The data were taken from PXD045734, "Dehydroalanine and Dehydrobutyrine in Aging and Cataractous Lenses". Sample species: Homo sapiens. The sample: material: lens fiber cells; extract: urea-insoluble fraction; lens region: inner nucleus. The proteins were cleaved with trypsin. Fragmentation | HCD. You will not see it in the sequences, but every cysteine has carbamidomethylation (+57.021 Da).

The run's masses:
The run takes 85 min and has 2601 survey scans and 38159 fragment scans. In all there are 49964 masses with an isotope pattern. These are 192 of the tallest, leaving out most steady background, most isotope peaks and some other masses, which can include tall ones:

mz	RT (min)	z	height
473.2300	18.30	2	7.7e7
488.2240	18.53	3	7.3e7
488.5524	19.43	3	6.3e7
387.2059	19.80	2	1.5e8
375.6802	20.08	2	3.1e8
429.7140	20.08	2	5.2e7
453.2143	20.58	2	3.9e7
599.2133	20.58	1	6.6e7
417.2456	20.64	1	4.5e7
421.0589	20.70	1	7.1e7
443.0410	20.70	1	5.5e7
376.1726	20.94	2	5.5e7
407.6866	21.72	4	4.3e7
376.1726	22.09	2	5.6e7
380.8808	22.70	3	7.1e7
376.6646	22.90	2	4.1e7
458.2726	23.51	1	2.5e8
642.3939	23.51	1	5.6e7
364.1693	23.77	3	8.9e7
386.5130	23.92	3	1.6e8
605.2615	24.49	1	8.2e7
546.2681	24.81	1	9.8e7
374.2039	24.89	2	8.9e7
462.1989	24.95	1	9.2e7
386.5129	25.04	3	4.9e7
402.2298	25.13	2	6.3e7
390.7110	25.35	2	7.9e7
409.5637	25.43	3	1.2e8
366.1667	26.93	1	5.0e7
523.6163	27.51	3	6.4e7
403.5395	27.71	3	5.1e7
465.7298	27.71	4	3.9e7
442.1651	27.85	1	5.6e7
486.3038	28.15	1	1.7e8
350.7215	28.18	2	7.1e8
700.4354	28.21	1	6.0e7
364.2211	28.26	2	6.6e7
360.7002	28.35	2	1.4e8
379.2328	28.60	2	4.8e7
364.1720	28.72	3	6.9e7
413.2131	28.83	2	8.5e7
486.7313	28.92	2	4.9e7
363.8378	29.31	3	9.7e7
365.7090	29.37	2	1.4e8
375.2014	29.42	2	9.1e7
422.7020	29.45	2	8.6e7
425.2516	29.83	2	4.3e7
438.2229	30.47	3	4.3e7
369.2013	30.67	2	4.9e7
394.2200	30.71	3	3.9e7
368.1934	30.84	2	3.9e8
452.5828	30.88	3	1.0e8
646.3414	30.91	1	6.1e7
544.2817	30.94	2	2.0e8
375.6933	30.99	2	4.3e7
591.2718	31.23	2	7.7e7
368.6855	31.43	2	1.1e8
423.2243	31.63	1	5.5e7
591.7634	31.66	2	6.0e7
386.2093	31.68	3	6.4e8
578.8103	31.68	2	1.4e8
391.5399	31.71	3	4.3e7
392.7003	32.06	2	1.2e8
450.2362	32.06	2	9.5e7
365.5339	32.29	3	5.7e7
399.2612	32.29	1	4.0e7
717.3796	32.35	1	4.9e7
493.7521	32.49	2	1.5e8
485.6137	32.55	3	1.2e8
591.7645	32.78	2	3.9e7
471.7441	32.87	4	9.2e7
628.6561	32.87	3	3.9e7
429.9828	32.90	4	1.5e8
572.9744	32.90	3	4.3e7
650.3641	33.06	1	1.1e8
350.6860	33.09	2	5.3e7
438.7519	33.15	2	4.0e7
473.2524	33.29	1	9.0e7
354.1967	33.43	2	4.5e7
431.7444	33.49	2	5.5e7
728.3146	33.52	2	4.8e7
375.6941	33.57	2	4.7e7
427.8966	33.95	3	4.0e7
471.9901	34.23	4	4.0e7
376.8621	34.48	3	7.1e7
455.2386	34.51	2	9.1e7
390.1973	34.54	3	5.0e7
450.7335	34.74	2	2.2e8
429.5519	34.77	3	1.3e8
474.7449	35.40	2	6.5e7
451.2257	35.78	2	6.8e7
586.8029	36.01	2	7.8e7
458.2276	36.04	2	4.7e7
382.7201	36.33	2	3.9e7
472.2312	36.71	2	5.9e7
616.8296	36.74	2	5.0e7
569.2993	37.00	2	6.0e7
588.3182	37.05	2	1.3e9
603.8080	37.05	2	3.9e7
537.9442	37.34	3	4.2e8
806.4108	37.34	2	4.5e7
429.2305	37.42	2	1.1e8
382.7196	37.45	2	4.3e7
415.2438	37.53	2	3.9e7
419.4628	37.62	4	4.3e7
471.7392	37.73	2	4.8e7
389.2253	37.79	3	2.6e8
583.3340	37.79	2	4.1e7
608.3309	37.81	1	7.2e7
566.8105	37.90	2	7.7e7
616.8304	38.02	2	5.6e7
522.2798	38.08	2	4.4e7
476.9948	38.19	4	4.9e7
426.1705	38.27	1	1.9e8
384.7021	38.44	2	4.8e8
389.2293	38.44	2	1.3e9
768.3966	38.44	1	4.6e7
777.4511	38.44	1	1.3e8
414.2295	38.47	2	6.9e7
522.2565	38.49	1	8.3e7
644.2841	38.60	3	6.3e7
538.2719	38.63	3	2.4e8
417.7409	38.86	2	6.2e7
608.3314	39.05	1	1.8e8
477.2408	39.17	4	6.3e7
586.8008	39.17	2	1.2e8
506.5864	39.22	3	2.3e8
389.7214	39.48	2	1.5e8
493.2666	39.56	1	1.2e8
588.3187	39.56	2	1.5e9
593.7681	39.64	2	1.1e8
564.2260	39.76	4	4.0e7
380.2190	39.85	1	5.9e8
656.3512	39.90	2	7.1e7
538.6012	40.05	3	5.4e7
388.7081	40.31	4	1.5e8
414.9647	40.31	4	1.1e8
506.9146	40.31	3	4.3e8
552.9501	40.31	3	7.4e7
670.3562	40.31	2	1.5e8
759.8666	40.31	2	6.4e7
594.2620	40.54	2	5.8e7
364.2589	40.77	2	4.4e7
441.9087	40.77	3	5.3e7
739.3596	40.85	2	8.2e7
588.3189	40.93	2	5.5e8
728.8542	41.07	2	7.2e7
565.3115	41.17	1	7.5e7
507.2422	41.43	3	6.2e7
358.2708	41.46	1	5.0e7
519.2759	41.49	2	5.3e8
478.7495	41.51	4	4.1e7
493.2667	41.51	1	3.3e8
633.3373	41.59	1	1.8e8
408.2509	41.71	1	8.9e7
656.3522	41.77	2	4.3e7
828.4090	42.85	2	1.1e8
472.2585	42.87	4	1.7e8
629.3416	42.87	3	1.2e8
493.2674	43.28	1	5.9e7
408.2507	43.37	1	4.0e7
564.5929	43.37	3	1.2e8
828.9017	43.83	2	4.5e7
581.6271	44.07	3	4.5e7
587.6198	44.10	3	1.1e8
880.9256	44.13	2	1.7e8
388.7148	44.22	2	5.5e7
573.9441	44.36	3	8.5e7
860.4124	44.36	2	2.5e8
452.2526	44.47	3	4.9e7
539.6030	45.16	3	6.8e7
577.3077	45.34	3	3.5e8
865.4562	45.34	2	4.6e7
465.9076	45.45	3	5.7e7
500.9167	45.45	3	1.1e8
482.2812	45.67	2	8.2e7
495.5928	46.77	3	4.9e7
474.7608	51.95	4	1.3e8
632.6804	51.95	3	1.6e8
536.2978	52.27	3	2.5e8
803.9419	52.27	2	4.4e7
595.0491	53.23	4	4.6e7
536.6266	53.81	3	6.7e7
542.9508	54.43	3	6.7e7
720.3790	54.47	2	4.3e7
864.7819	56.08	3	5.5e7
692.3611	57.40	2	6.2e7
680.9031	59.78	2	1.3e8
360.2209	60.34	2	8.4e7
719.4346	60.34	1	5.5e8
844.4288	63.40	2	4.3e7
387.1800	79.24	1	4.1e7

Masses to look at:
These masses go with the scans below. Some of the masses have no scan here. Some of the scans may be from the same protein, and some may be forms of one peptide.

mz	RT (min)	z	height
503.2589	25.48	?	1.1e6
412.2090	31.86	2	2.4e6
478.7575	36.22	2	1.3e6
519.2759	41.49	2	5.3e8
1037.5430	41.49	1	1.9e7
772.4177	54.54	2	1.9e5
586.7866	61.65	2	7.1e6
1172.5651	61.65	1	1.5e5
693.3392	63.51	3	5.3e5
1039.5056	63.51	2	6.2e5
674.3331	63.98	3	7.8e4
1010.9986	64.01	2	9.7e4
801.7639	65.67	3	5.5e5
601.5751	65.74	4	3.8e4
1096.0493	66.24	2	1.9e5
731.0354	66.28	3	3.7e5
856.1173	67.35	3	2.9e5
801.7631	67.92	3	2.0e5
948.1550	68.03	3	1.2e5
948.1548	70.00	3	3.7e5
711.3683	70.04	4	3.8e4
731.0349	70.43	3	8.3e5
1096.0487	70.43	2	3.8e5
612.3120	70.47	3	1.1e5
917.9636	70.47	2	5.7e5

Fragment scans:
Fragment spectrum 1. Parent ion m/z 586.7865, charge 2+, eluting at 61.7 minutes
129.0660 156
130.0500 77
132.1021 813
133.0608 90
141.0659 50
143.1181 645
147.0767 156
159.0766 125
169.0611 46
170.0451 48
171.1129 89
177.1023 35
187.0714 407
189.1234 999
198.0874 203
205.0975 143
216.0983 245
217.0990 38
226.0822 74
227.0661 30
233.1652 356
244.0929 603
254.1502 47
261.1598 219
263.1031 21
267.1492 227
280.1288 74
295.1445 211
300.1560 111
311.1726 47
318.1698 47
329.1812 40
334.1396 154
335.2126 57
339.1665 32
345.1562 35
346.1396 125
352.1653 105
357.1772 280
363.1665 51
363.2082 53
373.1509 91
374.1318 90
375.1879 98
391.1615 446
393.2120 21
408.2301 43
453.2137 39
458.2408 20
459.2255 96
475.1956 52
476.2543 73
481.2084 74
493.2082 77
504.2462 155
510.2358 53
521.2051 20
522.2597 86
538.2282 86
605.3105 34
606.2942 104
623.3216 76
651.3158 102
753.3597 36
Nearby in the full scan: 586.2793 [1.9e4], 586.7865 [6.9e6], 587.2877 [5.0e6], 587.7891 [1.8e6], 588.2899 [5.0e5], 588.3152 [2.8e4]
Assignments: y1 +L = 132.1021; y2 +G = 189.1234; y3 +E = 318.1698; y4 +G = 375.1879; y5 +F = 522.2597; b2 +LF = 261.1598; b4 +DQ = 504.2462; b5 +F = 651.3158; y2-H2O = 171.1129; y3-H2O = 300.1560; y4-H2O = 357.1772; a2 = 233.1652; a4 = 476.2543; a5 = 623.3216; int. GEG-H2O = 226.0822; int. GEG = 244.0929; int. FGE = 334.1396; int. FFG = 352.1653; int. FDQ = 391.1615; int. FFGE = 481.2084; int. FDQF = 538.2282
Peptide matches:
1. LFDQFFGEGL, almost certain
From: Alpha-crystallin A chain (CRYAA, P02489)

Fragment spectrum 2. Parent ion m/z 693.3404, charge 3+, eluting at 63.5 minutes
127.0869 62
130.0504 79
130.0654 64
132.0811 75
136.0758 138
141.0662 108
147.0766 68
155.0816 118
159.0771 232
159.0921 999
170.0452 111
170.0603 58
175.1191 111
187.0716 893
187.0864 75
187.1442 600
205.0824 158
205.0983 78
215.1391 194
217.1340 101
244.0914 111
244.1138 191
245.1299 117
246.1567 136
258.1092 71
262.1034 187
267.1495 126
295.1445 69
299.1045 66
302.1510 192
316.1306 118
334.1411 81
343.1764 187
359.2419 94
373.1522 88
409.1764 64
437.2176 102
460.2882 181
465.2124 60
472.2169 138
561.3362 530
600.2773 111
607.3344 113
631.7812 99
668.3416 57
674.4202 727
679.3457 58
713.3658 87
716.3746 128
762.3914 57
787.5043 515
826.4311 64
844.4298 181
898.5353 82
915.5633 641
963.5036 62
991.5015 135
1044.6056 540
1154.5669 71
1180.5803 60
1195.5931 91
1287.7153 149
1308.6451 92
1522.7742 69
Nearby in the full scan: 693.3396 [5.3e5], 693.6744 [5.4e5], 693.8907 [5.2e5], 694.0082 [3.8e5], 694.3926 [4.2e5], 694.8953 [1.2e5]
Assignments: y2 +EG = 205.0824; y3 +G = 262.1034; y4 +F = 409.1764; b2 +TL = 215.1391; b6 = 679.3457; b13 = 1522.7742; y2-H2O = 187.0716; y3-H2O = 244.0914; a2 = 187.1442; int. GPF = 302.1510; int. FGE-H2O = 316.1306; int. FGE = 334.1411; int. GPFY = 465.2124; int. PSRLFD = 716.3746; imm(Y) = 136.0758
Peptide matches:
1. TLGPFYPSRLFDQFFGEG, highly likely
From: Alpha-crystallin A chain (CRYAA, P02489)

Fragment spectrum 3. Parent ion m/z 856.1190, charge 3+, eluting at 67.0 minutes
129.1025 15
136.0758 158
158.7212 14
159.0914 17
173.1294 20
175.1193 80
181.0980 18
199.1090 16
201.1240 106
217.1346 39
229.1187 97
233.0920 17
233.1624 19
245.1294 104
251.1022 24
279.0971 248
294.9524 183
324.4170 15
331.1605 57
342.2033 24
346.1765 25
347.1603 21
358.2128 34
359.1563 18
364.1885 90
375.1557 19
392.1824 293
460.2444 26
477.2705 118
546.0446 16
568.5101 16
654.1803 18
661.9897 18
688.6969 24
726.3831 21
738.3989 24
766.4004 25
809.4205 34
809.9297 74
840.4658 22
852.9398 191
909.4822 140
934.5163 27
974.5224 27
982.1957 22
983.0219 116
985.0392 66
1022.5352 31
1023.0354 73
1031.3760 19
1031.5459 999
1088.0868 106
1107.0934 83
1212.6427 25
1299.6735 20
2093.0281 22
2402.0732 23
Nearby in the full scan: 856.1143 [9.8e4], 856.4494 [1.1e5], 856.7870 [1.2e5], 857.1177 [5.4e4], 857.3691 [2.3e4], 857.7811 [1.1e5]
Assignments: y1 +R = 175.1193; y13^2 = 809.4205; y14^2 +S = 852.9398; y15^2 +L = 909.4822; y16^2 +F = 983.0219; y17^2 +P = 1031.5459; y18^2 +L = 1088.0868; b2 +YD = 279.0971; b3 +L = 392.1824; b17^2 = 1023.0354; y17-H2O^2 = 1022.5352; a2 = 251.1022; a3 = 364.1885; int. LS-CO = 173.1294; int. LS = 201.1240; int. PF-CO = 217.1346; int. DL = 229.1187; int. PF = 245.1294; int. DLL = 342.2033; int. LPF = 358.2128; imm(Y) = 136.0758
Peptide matches:
1. YDLLPFLSSTISPYYRQSLFR, highly likely
From: Alpha-crystallin A chain (CRYAA, P02489)

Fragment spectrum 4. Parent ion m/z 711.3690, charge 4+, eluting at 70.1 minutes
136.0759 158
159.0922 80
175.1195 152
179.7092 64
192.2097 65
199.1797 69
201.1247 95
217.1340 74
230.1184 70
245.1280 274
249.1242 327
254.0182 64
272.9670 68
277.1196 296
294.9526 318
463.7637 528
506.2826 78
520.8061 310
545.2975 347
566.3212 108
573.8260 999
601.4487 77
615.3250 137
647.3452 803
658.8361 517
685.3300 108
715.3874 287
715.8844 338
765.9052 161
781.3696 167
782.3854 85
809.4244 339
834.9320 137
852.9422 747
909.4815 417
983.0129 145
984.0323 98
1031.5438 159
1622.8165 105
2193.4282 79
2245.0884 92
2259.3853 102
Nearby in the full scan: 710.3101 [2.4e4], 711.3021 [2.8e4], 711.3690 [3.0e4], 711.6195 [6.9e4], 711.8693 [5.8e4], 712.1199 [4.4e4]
Relative to scan 3, the neutral mass is about 276.11 Da heavier. Recurring here: that scan's y1, y13^2, y14^2, y15^2, y16^2 and y17^2.
Assignments: y1 +R = 175.1195; y9^2 = 615.3250; y10^2 +S = 658.8361; y11^2 +I = 715.3874; y12^2 +T = 765.9052; y13^2 +S = 809.4244; y14^2 +S = 852.9422; y15^2 +L = 909.4815; y16^2 +F = 983.0129; y17^2 +P = 1031.5438; b2 +FE = 277.1196; b6 = 781.3696; a2 = 249.1242; int. LS = 201.1247; int. PF-CO = 217.1340; int. PF = 245.1280; imm(Y) = 136.0759; y11^2+i = 715.8844
Peptide matches:
1. FEYDLLPFLSSTISPYYRQSLFR, almost certain
From: Alpha-crystallin A chain (CRYAA, P02489)

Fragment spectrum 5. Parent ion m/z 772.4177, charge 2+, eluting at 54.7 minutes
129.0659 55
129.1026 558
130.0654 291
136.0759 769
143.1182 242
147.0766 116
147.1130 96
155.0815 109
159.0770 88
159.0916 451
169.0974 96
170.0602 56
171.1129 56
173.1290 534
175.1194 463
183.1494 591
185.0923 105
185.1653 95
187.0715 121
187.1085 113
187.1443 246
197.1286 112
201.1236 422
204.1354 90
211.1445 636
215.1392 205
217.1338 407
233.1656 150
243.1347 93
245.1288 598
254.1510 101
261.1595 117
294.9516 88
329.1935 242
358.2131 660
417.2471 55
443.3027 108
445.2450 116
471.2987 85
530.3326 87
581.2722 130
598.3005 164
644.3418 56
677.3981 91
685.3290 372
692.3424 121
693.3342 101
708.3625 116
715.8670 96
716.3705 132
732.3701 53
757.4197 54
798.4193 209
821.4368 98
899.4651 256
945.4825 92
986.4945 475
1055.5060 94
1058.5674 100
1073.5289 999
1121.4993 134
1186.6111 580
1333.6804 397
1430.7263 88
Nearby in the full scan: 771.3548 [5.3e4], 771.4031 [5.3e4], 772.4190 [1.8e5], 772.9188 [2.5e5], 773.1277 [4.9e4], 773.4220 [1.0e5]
Assignments: y1 +R = 175.1194; y4 +PYY = 598.3005; y5 +S = 685.3290; y6 +I = 798.4193; y7 +T = 899.4651; y8 +S = 986.4945; y9 +S = 1073.5289; y10 +L = 1186.6111; y11 +F = 1333.6804; y12 +P = 1430.7263; y12^2 = 715.8670; b2 +LP = 211.1445; b3 +F = 358.2131; b4 +L = 471.2987; y4-NH3 = 581.2722; a2 = 183.1494; a4 = 443.3027; int. LS-CO = 173.1290; int. SP = 185.0923; int. TI-CO = 187.1443; int. TI-H2O = 197.1286; int. LS = 201.1236; int. TI = 215.1392; int. PF-CO = 217.1338; int. FL-CO = 233.1656; int. PF = 245.1288; int. FL = 261.1595; int. PFLS = 445.2450; imm(Y) = 136.0759; y12^2+i = 716.3705
Peptide matches:
1. LPFLSSTISPYYR, almost certain
From: Alpha-crystallin A chain (CRYAA, P02489)

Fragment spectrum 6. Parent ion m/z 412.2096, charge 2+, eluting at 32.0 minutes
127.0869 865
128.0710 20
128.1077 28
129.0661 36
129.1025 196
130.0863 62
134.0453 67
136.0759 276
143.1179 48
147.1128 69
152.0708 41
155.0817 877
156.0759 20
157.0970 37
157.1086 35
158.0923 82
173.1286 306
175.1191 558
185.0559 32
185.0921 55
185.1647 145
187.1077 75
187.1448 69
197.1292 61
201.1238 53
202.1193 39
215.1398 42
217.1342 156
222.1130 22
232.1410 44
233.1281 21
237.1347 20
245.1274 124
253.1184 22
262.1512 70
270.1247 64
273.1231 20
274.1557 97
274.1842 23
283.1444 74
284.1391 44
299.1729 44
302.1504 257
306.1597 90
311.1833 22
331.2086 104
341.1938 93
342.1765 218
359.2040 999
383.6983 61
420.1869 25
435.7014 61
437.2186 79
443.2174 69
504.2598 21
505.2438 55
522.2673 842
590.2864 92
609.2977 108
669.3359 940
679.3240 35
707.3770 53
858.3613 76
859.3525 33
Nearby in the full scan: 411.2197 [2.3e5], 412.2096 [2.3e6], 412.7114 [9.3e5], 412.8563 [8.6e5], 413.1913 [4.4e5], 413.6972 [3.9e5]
Assignments: y1 +R = 175.1191; y2 +S = 262.1512; y3 +P = 359.2040; y4 +Y = 522.2673; y5 +F = 669.3359; y6^2 +P = 383.6983; b2 +GP = 155.0817; b3 +F = 302.1504; y1-H2O = 157.1086; y1-NH3 = 158.0923; y2-NH3 = 245.1274; y3-H2O = 341.1938; y3-NH3 = 342.1765; y4-H2O = 504.2598; y4-NH3 = 505.2438; b3-H2O = 284.1391; a2 = 127.0869; a3 = 274.1557; int. PS-CO = 157.0970; int. PS = 185.0921; imm(Y) = 136.0759
Peptide matches:
1. GPFYPSR, almost certain
From: Alpha-crystallin A chain (CRYAA, P02489)

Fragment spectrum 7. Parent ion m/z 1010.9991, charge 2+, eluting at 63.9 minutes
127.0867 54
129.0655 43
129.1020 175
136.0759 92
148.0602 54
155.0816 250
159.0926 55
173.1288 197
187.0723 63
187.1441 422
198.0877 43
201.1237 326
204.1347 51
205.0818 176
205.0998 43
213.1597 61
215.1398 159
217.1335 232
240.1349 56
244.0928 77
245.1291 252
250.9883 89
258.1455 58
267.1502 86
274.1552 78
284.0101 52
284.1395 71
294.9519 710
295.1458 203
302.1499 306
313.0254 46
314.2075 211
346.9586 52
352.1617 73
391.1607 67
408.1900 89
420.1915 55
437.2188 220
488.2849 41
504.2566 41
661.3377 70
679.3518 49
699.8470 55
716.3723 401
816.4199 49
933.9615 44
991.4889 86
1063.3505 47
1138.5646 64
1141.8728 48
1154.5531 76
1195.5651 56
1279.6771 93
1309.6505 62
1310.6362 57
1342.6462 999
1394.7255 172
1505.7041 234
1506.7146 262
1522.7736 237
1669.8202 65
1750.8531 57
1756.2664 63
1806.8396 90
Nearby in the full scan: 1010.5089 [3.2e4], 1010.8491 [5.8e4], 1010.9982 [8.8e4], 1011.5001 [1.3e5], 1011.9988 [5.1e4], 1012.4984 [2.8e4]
Against scan 2, this peptide measures about 57.02 Da lighter. Shared peaks include that scan's b2, b6 and b13. Shifted by that mass: scan 2's y3 to 205.0818 (y2 here).
Assignments: y1 +E = 148.0602; y2 +G = 205.0818; y11 = 1342.6462; y12 +Y = 1505.7041; y15 +GPF = 1806.8396; b2 +TL = 215.1398; b6 = 679.3518; b11 = 1279.6771; b12 +D = 1394.7255; b13 +Q = 1522.7736; b14 +F = 1669.8202; y2-H2O = 187.0723; b6-H2O = 661.3377; a2 = 187.1441; int. GPF = 302.1499; int. FDQ = 391.1607; int. PFY = 408.1900; int. YPSR = 504.2566; int. PSRLFD = 716.3723; imm(Y) = 136.0759; y12+i = 1506.7146
Peptide matches:
1. TLGPFYPSRLFDQFFGE, almost certain
From: Alpha-crystallin A chain (CRYAA, P02489)

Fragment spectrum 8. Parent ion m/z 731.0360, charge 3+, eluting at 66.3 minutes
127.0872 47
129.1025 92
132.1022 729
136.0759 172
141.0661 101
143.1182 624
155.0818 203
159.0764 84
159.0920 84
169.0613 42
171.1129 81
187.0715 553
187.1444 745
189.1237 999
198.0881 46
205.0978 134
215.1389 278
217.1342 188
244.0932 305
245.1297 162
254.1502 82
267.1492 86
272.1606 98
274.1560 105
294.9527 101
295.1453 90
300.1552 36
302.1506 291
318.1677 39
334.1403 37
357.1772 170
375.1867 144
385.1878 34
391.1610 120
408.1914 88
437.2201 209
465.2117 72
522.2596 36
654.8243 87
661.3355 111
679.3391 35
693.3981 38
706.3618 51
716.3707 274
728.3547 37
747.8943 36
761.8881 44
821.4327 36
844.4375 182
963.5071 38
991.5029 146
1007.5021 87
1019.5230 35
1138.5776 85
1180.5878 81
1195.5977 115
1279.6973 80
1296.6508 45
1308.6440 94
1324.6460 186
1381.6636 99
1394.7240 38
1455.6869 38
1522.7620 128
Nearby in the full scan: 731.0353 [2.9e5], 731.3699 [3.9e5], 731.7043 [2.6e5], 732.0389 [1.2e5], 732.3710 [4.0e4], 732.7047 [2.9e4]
Compared with scan 2, this peptide measures about 113.09 Da heavier. Shared peaks include scan 2's b2, b6 and b13. Shifted by that mass: scan 2's y2 to 318.1677 (y3 here), y3 to 375.1867 (y4 here), y4 to 522.2596 (y5 here).
Assignments: y1 +L = 132.1022; y2 +G = 189.1237; y3 +E = 318.1677; y4 +G = 375.1867; y5 +F = 522.2596; b2 +TL = 215.1389; b3 +G = 272.1606; b6 +PFY = 679.3391; b9 +PSR = 1019.5230; b11 +LF = 1279.6973; b12 +D = 1394.7240; b13 +Q = 1522.7620; b13^2 = 761.8881; y2-H2O = 171.1129; y3-H2O = 300.1552; y4-H2O = 357.1772; b3-H2O = 254.1502; b6-H2O = 661.3355; a2 = 187.1444; int. GP-CO = 127.0872; int. GP = 155.0818; int. GE-CO = 159.0764; int. GE-H2O = 169.0613; int. GE = 187.0715; int. FG = 205.0978; int. PF-CO = 217.1342; int. DQ = 244.0932; int. PF = 245.1297; int. FF-CO = 267.1492; int. FF = 295.1453; int. GPF = 302.1506; int. FGE = 334.1403; int. FDQ = 391.1610; int. PFY = 408.1914; int. GPFY = 465.2117; int. PSRLFD = 716.3707; imm(Y) = 136.0759
Peptide matches:
1. TLGPFYPSRLFDQFFGEGL, almost certain
From: Alpha-crystallin A chain (CRYAA, P02489)

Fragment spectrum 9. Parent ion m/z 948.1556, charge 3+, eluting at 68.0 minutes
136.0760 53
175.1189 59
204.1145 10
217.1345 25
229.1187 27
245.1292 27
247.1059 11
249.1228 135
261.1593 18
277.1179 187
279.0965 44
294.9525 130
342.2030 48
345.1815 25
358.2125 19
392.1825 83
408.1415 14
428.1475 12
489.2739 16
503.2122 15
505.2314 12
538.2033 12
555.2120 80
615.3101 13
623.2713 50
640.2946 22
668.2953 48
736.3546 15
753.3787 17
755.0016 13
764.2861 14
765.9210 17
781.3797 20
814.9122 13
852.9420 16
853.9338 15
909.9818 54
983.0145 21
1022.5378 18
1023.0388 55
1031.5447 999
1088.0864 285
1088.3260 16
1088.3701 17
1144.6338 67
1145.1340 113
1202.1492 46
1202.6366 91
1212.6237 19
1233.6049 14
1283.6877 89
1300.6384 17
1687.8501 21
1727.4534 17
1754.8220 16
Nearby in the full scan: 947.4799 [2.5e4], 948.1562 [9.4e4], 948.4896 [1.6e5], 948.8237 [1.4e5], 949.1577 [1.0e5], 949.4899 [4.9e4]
Same neutral mass as scan 4, at another charge, but 2 min earlier. The peaks in common include scan 4's b2, b6, y1, y12^2, y14^2, y16^2 and y17^2.
Assignments: y1 +R = 175.1189; y12^2 = 765.9210; y14^2 +SS = 852.9420; y16^2 +FL = 983.0145; y17^2 +P = 1031.5447; y18^2 +L = 1088.0864; y19^2 +L = 1144.6338; y20^2 +D = 1202.1492; y21^2 +Y = 1283.6877; b2 +FE = 277.1179; b4 +YD = 555.2120; b5 +L = 668.2953; b6 +L = 781.3797; y9-NH3 = 1212.6237; y14-NH3 = 1687.8501; y17-H2O^2 = 1022.5378; y17-NH3^2 = 1023.0388; a2 = 249.1228; int. PF-CO = 217.1345; int. DL = 229.1187; int. PF = 245.1292; int. FL = 261.1593; int. YD = 279.0965; int. DLL = 342.2030; int. LPF = 358.2125; int. YDL = 392.1825; int. EYD = 408.1415; imm(Y) = 136.0760; y19^2+i = 1145.1340
Peptide matches:
1. FEYDLLPFLSSTISPYYRQSLFR, highly likely
From: Alpha-crystallin A chain (CRYAA, P02489)

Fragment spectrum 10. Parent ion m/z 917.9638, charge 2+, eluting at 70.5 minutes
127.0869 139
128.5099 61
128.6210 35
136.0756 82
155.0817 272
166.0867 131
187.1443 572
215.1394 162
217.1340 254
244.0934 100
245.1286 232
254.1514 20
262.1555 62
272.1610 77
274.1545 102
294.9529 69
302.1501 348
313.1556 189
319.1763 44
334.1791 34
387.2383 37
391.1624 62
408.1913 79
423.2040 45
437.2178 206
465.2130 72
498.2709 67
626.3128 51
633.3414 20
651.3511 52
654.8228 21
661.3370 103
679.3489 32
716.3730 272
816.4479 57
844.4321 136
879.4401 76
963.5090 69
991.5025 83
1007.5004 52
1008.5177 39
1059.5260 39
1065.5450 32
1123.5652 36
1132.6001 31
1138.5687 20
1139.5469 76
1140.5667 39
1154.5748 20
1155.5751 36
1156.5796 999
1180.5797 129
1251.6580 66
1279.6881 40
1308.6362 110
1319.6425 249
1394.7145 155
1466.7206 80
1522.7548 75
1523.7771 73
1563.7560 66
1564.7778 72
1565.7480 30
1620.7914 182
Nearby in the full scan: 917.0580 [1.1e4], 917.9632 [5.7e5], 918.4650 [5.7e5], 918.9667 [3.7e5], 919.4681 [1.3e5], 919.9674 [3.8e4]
Relative to scan 7, this peptide measures about 186.07 Da lighter. Shared peaks include that scan's b2, b6, b11 and b12. Moved by the same mass: scan 7's y11 to 1156.5796 (y9 here), y12 to 1319.6425 (y10 here), y15 to 1620.7914 (y13 here).
Assignments: y1 +F = 166.0867; y2 +F = 313.1556; y8 = 1059.5260; y9 +P = 1156.5796; y10 +Y = 1319.6425; y11 +F = 1466.7206; y12 +P = 1563.7560; y13 +G = 1620.7914; b2 +TL = 215.1394; b3 +G = 272.1610; b6 +PFY = 679.3489; b11 = 1279.6881; b12 +D = 1394.7145; y3-H2O = 423.2040; y9-H2O = 1138.5687; y9-NH3 = 1139.5469; b3-H2O = 254.1514; b5-H2O = 498.2709; b6-H2O = 661.3370; a2 = 187.1443; a6 = 651.3511; int. GP-CO = 127.0869; int. GP = 155.0817; int. PF-CO = 217.1340; int. DQ = 244.0934; int. PF = 245.1286; int. GPF = 302.1501; int. FDQ = 391.1624; int. PFY = 408.1913; int. GPFY = 465.2130; int. PSRLFD = 716.3730; imm(Y) = 136.0756
Peptide matches:
1. TLGPFYPSRLFDQFF, almost certain
From: Alpha-crystallin A chain (CRYAA, P02489)

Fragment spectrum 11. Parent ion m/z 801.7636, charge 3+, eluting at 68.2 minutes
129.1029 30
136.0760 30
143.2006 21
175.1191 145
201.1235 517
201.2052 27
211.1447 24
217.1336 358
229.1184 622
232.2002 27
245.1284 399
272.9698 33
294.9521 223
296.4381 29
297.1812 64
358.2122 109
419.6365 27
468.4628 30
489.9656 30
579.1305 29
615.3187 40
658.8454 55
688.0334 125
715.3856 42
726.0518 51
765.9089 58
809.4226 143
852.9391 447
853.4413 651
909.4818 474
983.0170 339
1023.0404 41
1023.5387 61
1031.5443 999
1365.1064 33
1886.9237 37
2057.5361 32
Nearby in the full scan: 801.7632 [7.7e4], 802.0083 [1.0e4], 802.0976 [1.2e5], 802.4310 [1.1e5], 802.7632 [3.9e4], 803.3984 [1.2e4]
Relative to scan 3, this peptide measures about 163.07 Da lighter. Shared peaks include that scan's y1, y13^2, y14^2, y15^2, y16^2 and y17^2. Moved by the same mass: scan 3's b3 to 229.1184 (b2 here).
Assignments: y1 +R = 175.1191; y10^2 = 658.8454; y11^2 +I = 715.3856; y12^2 +T = 765.9089; y13^2 +S = 809.4226; y14^2 +S = 852.9391; y15^2 +L = 909.4818; y16^2 +F = 983.0170; y17^2 +P = 1031.5443; y17^3 = 688.0334; b2 +DL = 229.1184; a2 = 201.1235; int. LP = 211.1447; int. PF-CO = 217.1336; int. PF = 245.1284; int. LPF = 358.2122; imm(Y) = 136.0760; y14^2+i = 853.4413
Peptide matches:
1. DLLPFLSSTISPYYRQSLFR, almost certain
From: Alpha-crystallin A chain (CRYAA, P02489)

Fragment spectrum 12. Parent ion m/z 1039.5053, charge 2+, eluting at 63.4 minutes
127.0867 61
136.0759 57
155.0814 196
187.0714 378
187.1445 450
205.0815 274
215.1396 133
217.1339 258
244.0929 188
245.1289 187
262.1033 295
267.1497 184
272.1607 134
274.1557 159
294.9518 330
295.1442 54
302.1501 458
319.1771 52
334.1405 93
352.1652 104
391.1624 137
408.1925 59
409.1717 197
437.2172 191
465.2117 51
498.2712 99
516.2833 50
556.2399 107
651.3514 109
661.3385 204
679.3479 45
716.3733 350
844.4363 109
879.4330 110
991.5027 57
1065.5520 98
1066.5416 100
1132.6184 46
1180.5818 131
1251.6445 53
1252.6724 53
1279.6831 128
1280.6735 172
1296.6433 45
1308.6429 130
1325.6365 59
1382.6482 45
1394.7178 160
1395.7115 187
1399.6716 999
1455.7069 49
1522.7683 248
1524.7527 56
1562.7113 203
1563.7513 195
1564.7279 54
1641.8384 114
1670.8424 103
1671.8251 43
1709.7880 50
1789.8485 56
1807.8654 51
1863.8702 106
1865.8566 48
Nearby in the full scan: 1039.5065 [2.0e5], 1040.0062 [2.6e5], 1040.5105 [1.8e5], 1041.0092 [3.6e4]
Same neutral mass as scan 2, at another charge and at about the same time. Shared peaks include scan 2's b2, b6, b13, y2, y3 and y4.
Assignments: y2 +EG = 205.0815; y3 +G = 262.1033; y4 +F = 409.1717; y5 +F = 556.2399; y12 = 1399.6716; y13 +Y = 1562.7113; y14 +F = 1709.7880; y16 +GP = 1863.8702; b2 +TL = 215.1396; b3 +G = 272.1607; b5 +PF = 516.2833; b6 +Y = 679.3479; b10 = 1132.6184; b11 +F = 1279.6831; b12 +D = 1394.7178; b13 +Q = 1522.7683; y2-H2O = 187.0714; y3-H2O = 244.0929; y4-H2O = 391.1624; y12-NH3 = 1382.6482; y15-NH3 = 1789.8485; b5-H2O = 498.2712; b6-H2O = 661.3385; a2 = 187.1445; a6 = 651.3514; int. GP-CO = 127.0867; int. GP = 155.0814; int. PF-CO = 217.1339; int. PF = 245.1289; int. FF-CO = 267.1497; int. FF = 295.1442; int. GPF = 302.1501; int. FGE = 334.1405; int. FFG = 352.1652; int. PFY = 408.1925; int. GPFY = 465.2117; int. PSRLFD = 716.3733; imm(Y) = 136.0759; b12+i = 1395.7115
Peptide matches:
1. TLGPFYPSRLFDQFFGEG, almost certain
From: Alpha-crystallin A chain (CRYAA, P02489)

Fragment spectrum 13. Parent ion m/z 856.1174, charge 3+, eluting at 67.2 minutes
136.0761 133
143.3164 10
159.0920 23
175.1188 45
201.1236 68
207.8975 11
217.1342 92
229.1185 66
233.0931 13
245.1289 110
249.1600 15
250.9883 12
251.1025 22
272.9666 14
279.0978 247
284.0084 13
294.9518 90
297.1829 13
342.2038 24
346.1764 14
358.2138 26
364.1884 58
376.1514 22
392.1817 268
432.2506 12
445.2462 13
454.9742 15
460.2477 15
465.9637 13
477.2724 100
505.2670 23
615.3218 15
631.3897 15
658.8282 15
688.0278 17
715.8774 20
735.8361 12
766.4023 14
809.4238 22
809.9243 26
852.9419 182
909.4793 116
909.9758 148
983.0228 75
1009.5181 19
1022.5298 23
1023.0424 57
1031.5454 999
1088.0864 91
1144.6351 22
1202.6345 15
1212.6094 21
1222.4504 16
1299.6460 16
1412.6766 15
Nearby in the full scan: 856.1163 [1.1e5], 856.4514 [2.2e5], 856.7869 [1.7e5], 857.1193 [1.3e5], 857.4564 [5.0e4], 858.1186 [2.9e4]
The same precursor as scan 3 and at about the same time. The peaks in common include that scan's b3, y1, y13^2, y14^2, y15^2, y16^2, y17^2 and y18^2.
Assignments: y1 +R = 175.1188; y9^2 = 615.3218; y13^2 = 809.4238; y14^2 +S = 852.9419; y15^2 +L = 909.4793; y16^2 +F = 983.0228; y17^2 +P = 1031.5454; y18^2 +L = 1088.0864; y19^2 +L = 1144.6351; b2 +YD = 279.0978; b3 +L = 392.1817; b4 +L = 505.2670; y9-NH3 = 1212.6094; y10-NH3 = 1299.6460; y17-H2O^2 = 1022.5298; a2 = 251.1025; a3 = 364.1884; a4 = 477.2724; int. LS = 201.1236; int. PF-CO = 217.1342; int. DL = 229.1185; int. PF = 245.1289; int. DLL = 342.2038; int. LPF = 358.2138; int. PFLS = 445.2462; imm(Y) = 136.0761; y13^2+i = 809.9243; y15^2+i = 909.9758
Peptide matches:
1. YDLLPFLSSTISPYYRQSLFR, almost certain
From: Alpha-crystallin A chain (CRYAA, P02489)

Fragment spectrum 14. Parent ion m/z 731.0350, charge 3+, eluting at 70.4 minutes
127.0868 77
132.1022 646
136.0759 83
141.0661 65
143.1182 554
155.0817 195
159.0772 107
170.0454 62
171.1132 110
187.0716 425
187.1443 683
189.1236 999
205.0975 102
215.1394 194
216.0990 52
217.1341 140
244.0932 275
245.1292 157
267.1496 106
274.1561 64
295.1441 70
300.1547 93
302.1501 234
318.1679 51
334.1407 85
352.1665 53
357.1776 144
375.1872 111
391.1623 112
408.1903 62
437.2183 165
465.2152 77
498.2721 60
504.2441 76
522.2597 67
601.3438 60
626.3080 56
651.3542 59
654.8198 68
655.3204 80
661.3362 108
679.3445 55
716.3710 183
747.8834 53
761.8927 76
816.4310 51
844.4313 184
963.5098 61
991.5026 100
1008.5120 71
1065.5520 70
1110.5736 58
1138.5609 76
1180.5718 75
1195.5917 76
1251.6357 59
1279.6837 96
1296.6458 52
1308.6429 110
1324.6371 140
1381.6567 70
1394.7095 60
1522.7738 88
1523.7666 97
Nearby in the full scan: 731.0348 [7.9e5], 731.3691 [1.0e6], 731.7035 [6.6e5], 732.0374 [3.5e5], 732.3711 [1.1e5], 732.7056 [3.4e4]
Same precursor as scan 8, but 4 min later. Recurring here: that scan's b12, b13, b13^2, y1, y2, y3, y4 and y5.
Assignments: y1 +L = 132.1022; y2 +G = 189.1236; y3 +E = 318.1679; y4 +G = 375.1872; y5 +F = 522.2597; b2 +TL = 215.1394; b6 = 679.3445; b11 = 1279.6837; b12 +D = 1394.7095; b13 +Q = 1522.7738; b13^2 = 761.8927; y2-H2O = 171.1132; y3-H2O = 300.1547; y4-H2O = 357.1776; y5-H2O = 504.2441; y13-H2O^2 = 747.8834; b5-H2O = 498.2721; b6-H2O = 661.3362; a2 = 187.1443; a6 = 651.3542; int. GP-CO = 127.0868; int. GP = 155.0817; int. GE-CO = 159.0772; int. GE = 187.0716; int. FG = 205.0975; int. DQ-CO = 216.0990; int. PF-CO = 217.1341; int. DQ = 244.0932; int. PF = 245.1292; int. FF-CO = 267.1496; int. FF = 295.1441; int. GPF = 302.1501; int. FGE = 334.1407; int. FFG = 352.1665; int. FDQ = 391.1623; int. PFY = 408.1903; int. GPFY = 465.2152; int. PSRLF = 601.3438; int. PSRLFD = 716.3710; imm(Y) = 136.0759; b13+i = 1523.7666
Peptide matches:
1. TLGPFYPSRLFDQFFGEGL, almost certain
From: Alpha-crystallin A chain (CRYAA, P02489)

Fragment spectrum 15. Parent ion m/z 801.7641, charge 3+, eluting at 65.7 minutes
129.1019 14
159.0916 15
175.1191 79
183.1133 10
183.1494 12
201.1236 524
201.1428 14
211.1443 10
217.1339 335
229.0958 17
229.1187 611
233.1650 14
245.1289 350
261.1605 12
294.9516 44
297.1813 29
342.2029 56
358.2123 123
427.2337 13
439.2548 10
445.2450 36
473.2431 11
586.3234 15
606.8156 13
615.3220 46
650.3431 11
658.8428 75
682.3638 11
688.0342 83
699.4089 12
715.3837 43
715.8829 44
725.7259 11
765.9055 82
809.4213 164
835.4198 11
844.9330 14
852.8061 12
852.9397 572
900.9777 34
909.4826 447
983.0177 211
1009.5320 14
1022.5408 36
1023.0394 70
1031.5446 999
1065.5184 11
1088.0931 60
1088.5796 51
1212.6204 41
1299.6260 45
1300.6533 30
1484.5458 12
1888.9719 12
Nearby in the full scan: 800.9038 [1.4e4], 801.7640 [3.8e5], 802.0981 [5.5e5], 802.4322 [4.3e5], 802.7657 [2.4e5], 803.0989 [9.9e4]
Same precursor as scan 11, but 2 min earlier. The peaks in common include scan 11's y11^2, y12^2, y13^2, y14^2, y15^2, y16^2, y17^2 and y17^3.
Assignments: y1 +R = 175.1191; y9^2 = 615.3220; y10^2 +S = 658.8428; y11^2 +I = 715.3837; y12^2 +T = 765.9055; y13^2 +S = 809.4213; y14^2 +S = 852.9397; y15^2 +L = 909.4826; y16^2 +F = 983.0177; y17^2 +P = 1031.5446; y17^3 = 688.0342; y18^2 +L = 1088.0931; y18^3 = 725.7259; b2 +DL = 229.1187; b3 +L = 342.2029; b4 +P = 439.2548; b5 +F = 586.3234; b6 +L = 699.4089; y9-NH3 = 1212.6204; y9-NH3^2 = 606.8156; y15-NH3^2 = 900.9777; y17-H2O^2 = 1022.5408; y17-NH3^2 = 1023.0394; a2 = 201.1236; int. LP-CO = 183.1494; int. LP = 211.1443; int. PF-CO = 217.1339; int. FL-CO = 233.1650; int. PF = 245.1289; int. FL = 261.1605; int. LPF = 358.2123; int. PFLS = 445.2450; y11^2+i = 715.8829
Peptide matches:
1. DLLPFLSSTISPYYRQSLFR, almost certain
From: Alpha-crystallin A chain (CRYAA, P02489)

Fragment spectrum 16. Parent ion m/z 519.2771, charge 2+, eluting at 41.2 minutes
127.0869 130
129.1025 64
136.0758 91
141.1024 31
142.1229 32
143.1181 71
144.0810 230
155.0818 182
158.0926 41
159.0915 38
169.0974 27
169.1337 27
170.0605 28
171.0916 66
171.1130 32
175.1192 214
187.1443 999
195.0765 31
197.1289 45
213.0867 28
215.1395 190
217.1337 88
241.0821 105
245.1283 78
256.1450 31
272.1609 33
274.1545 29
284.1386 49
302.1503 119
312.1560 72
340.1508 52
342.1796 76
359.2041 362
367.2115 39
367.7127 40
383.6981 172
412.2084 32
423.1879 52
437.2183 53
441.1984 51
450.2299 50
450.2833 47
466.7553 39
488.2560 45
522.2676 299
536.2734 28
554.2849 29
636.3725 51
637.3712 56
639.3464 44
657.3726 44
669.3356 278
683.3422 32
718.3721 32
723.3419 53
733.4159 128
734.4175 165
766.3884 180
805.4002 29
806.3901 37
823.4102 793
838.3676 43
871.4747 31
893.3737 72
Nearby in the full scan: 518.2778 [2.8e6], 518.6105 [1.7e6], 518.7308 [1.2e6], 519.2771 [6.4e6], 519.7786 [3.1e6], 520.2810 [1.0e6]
Compared with scan 6, the neutral mass is about 214.13 Da heavier. Recurring here: that scan's y1, y3, y4, y5 and y6^2.
Assignments: y1 +R = 175.1192; y3 +PS = 359.2041; y4 +Y = 522.2676; y5 +F = 669.3356; y6 +P = 766.3884; y6^2 = 383.6981; y7 +G = 823.4102; y7^2 = 412.2084; b2 +TL = 215.1395; b3 +G = 272.1609; y1-NH3 = 158.0926; y3-NH3 = 342.1796; y7-H2O = 805.4002; y7-NH3 = 806.3901; b2-H2O = 197.1289; a2 = 187.1443; int. GP-CO = 127.0869; int. LG-CO = 143.1181; int. GP = 155.0818; int. LG = 171.1130; int. PF-CO = 217.1337; int. PF = 245.1283; int. GPF = 302.1503; imm(Y) = 136.0758
Peptide matches:
1. TLGPFYPSR, almost certain
From: Alpha-crystallin A chain (CRYAA, P02489)

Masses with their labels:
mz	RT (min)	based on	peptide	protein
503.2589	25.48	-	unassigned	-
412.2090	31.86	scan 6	GPFYPSR	CRYAA
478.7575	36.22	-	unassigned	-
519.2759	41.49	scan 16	TLGPFYPSR	CRYAA
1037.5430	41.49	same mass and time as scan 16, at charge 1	TLGPFYPSR	CRYAA
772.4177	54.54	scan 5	LPFLSSTISPYYR	CRYAA
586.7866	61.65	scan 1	LFDQFFGEGL	CRYAA
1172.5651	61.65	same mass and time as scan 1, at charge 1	LFDQFFGEGL	CRYAA
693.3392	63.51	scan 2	TLGPFYPSRLFDQFFGEG	CRYAA
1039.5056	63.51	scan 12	TLGPFYPSRLFDQFFGEG	CRYAA
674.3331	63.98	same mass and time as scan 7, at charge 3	TLGPFYPSRLFDQFFGE	CRYAA
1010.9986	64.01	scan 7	TLGPFYPSRLFDQFFGE	CRYAA
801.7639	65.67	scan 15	DLLPFLSSTISPYYRQSLFR	CRYAA
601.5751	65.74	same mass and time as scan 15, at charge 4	DLLPFLSSTISPYYRQSLFR	CRYAA
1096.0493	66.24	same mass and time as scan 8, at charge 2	TLGPFYPSRLFDQFFGEGL	CRYAA
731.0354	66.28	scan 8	TLGPFYPSRLFDQFFGEGL	CRYAA
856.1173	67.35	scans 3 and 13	YDLLPFLSSTISPYYRQSLFR	CRYAA
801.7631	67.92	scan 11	DLLPFLSSTISPYYRQSLFR	CRYAA
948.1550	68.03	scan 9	FEYDLLPFLSSTISPYYRQSLFR	CRYAA
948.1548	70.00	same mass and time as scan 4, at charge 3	FEYDLLPFLSSTISPYYRQSLFR	CRYAA
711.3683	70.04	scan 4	FEYDLLPFLSSTISPYYRQSLFR	CRYAA
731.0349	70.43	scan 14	TLGPFYPSRLFDQFFGEGL	CRYAA
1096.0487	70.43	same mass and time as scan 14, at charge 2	TLGPFYPSRLFDQFFGEGL	CRYAA
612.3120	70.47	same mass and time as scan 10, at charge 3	TLGPFYPSRLFDQFF	CRYAA
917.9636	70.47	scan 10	TLGPFYPSRLFDQFF	CRYAA

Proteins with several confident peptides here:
- Scans 1, 2, 3, 4, 5, 6, 7, 8, 9, 10, 11, 12, 13, 14, 15 and 16: 11 peptides of Alpha-crystallin A chain (CRYAA, P02489). These scans cover residues 13-54 of its 173 residues.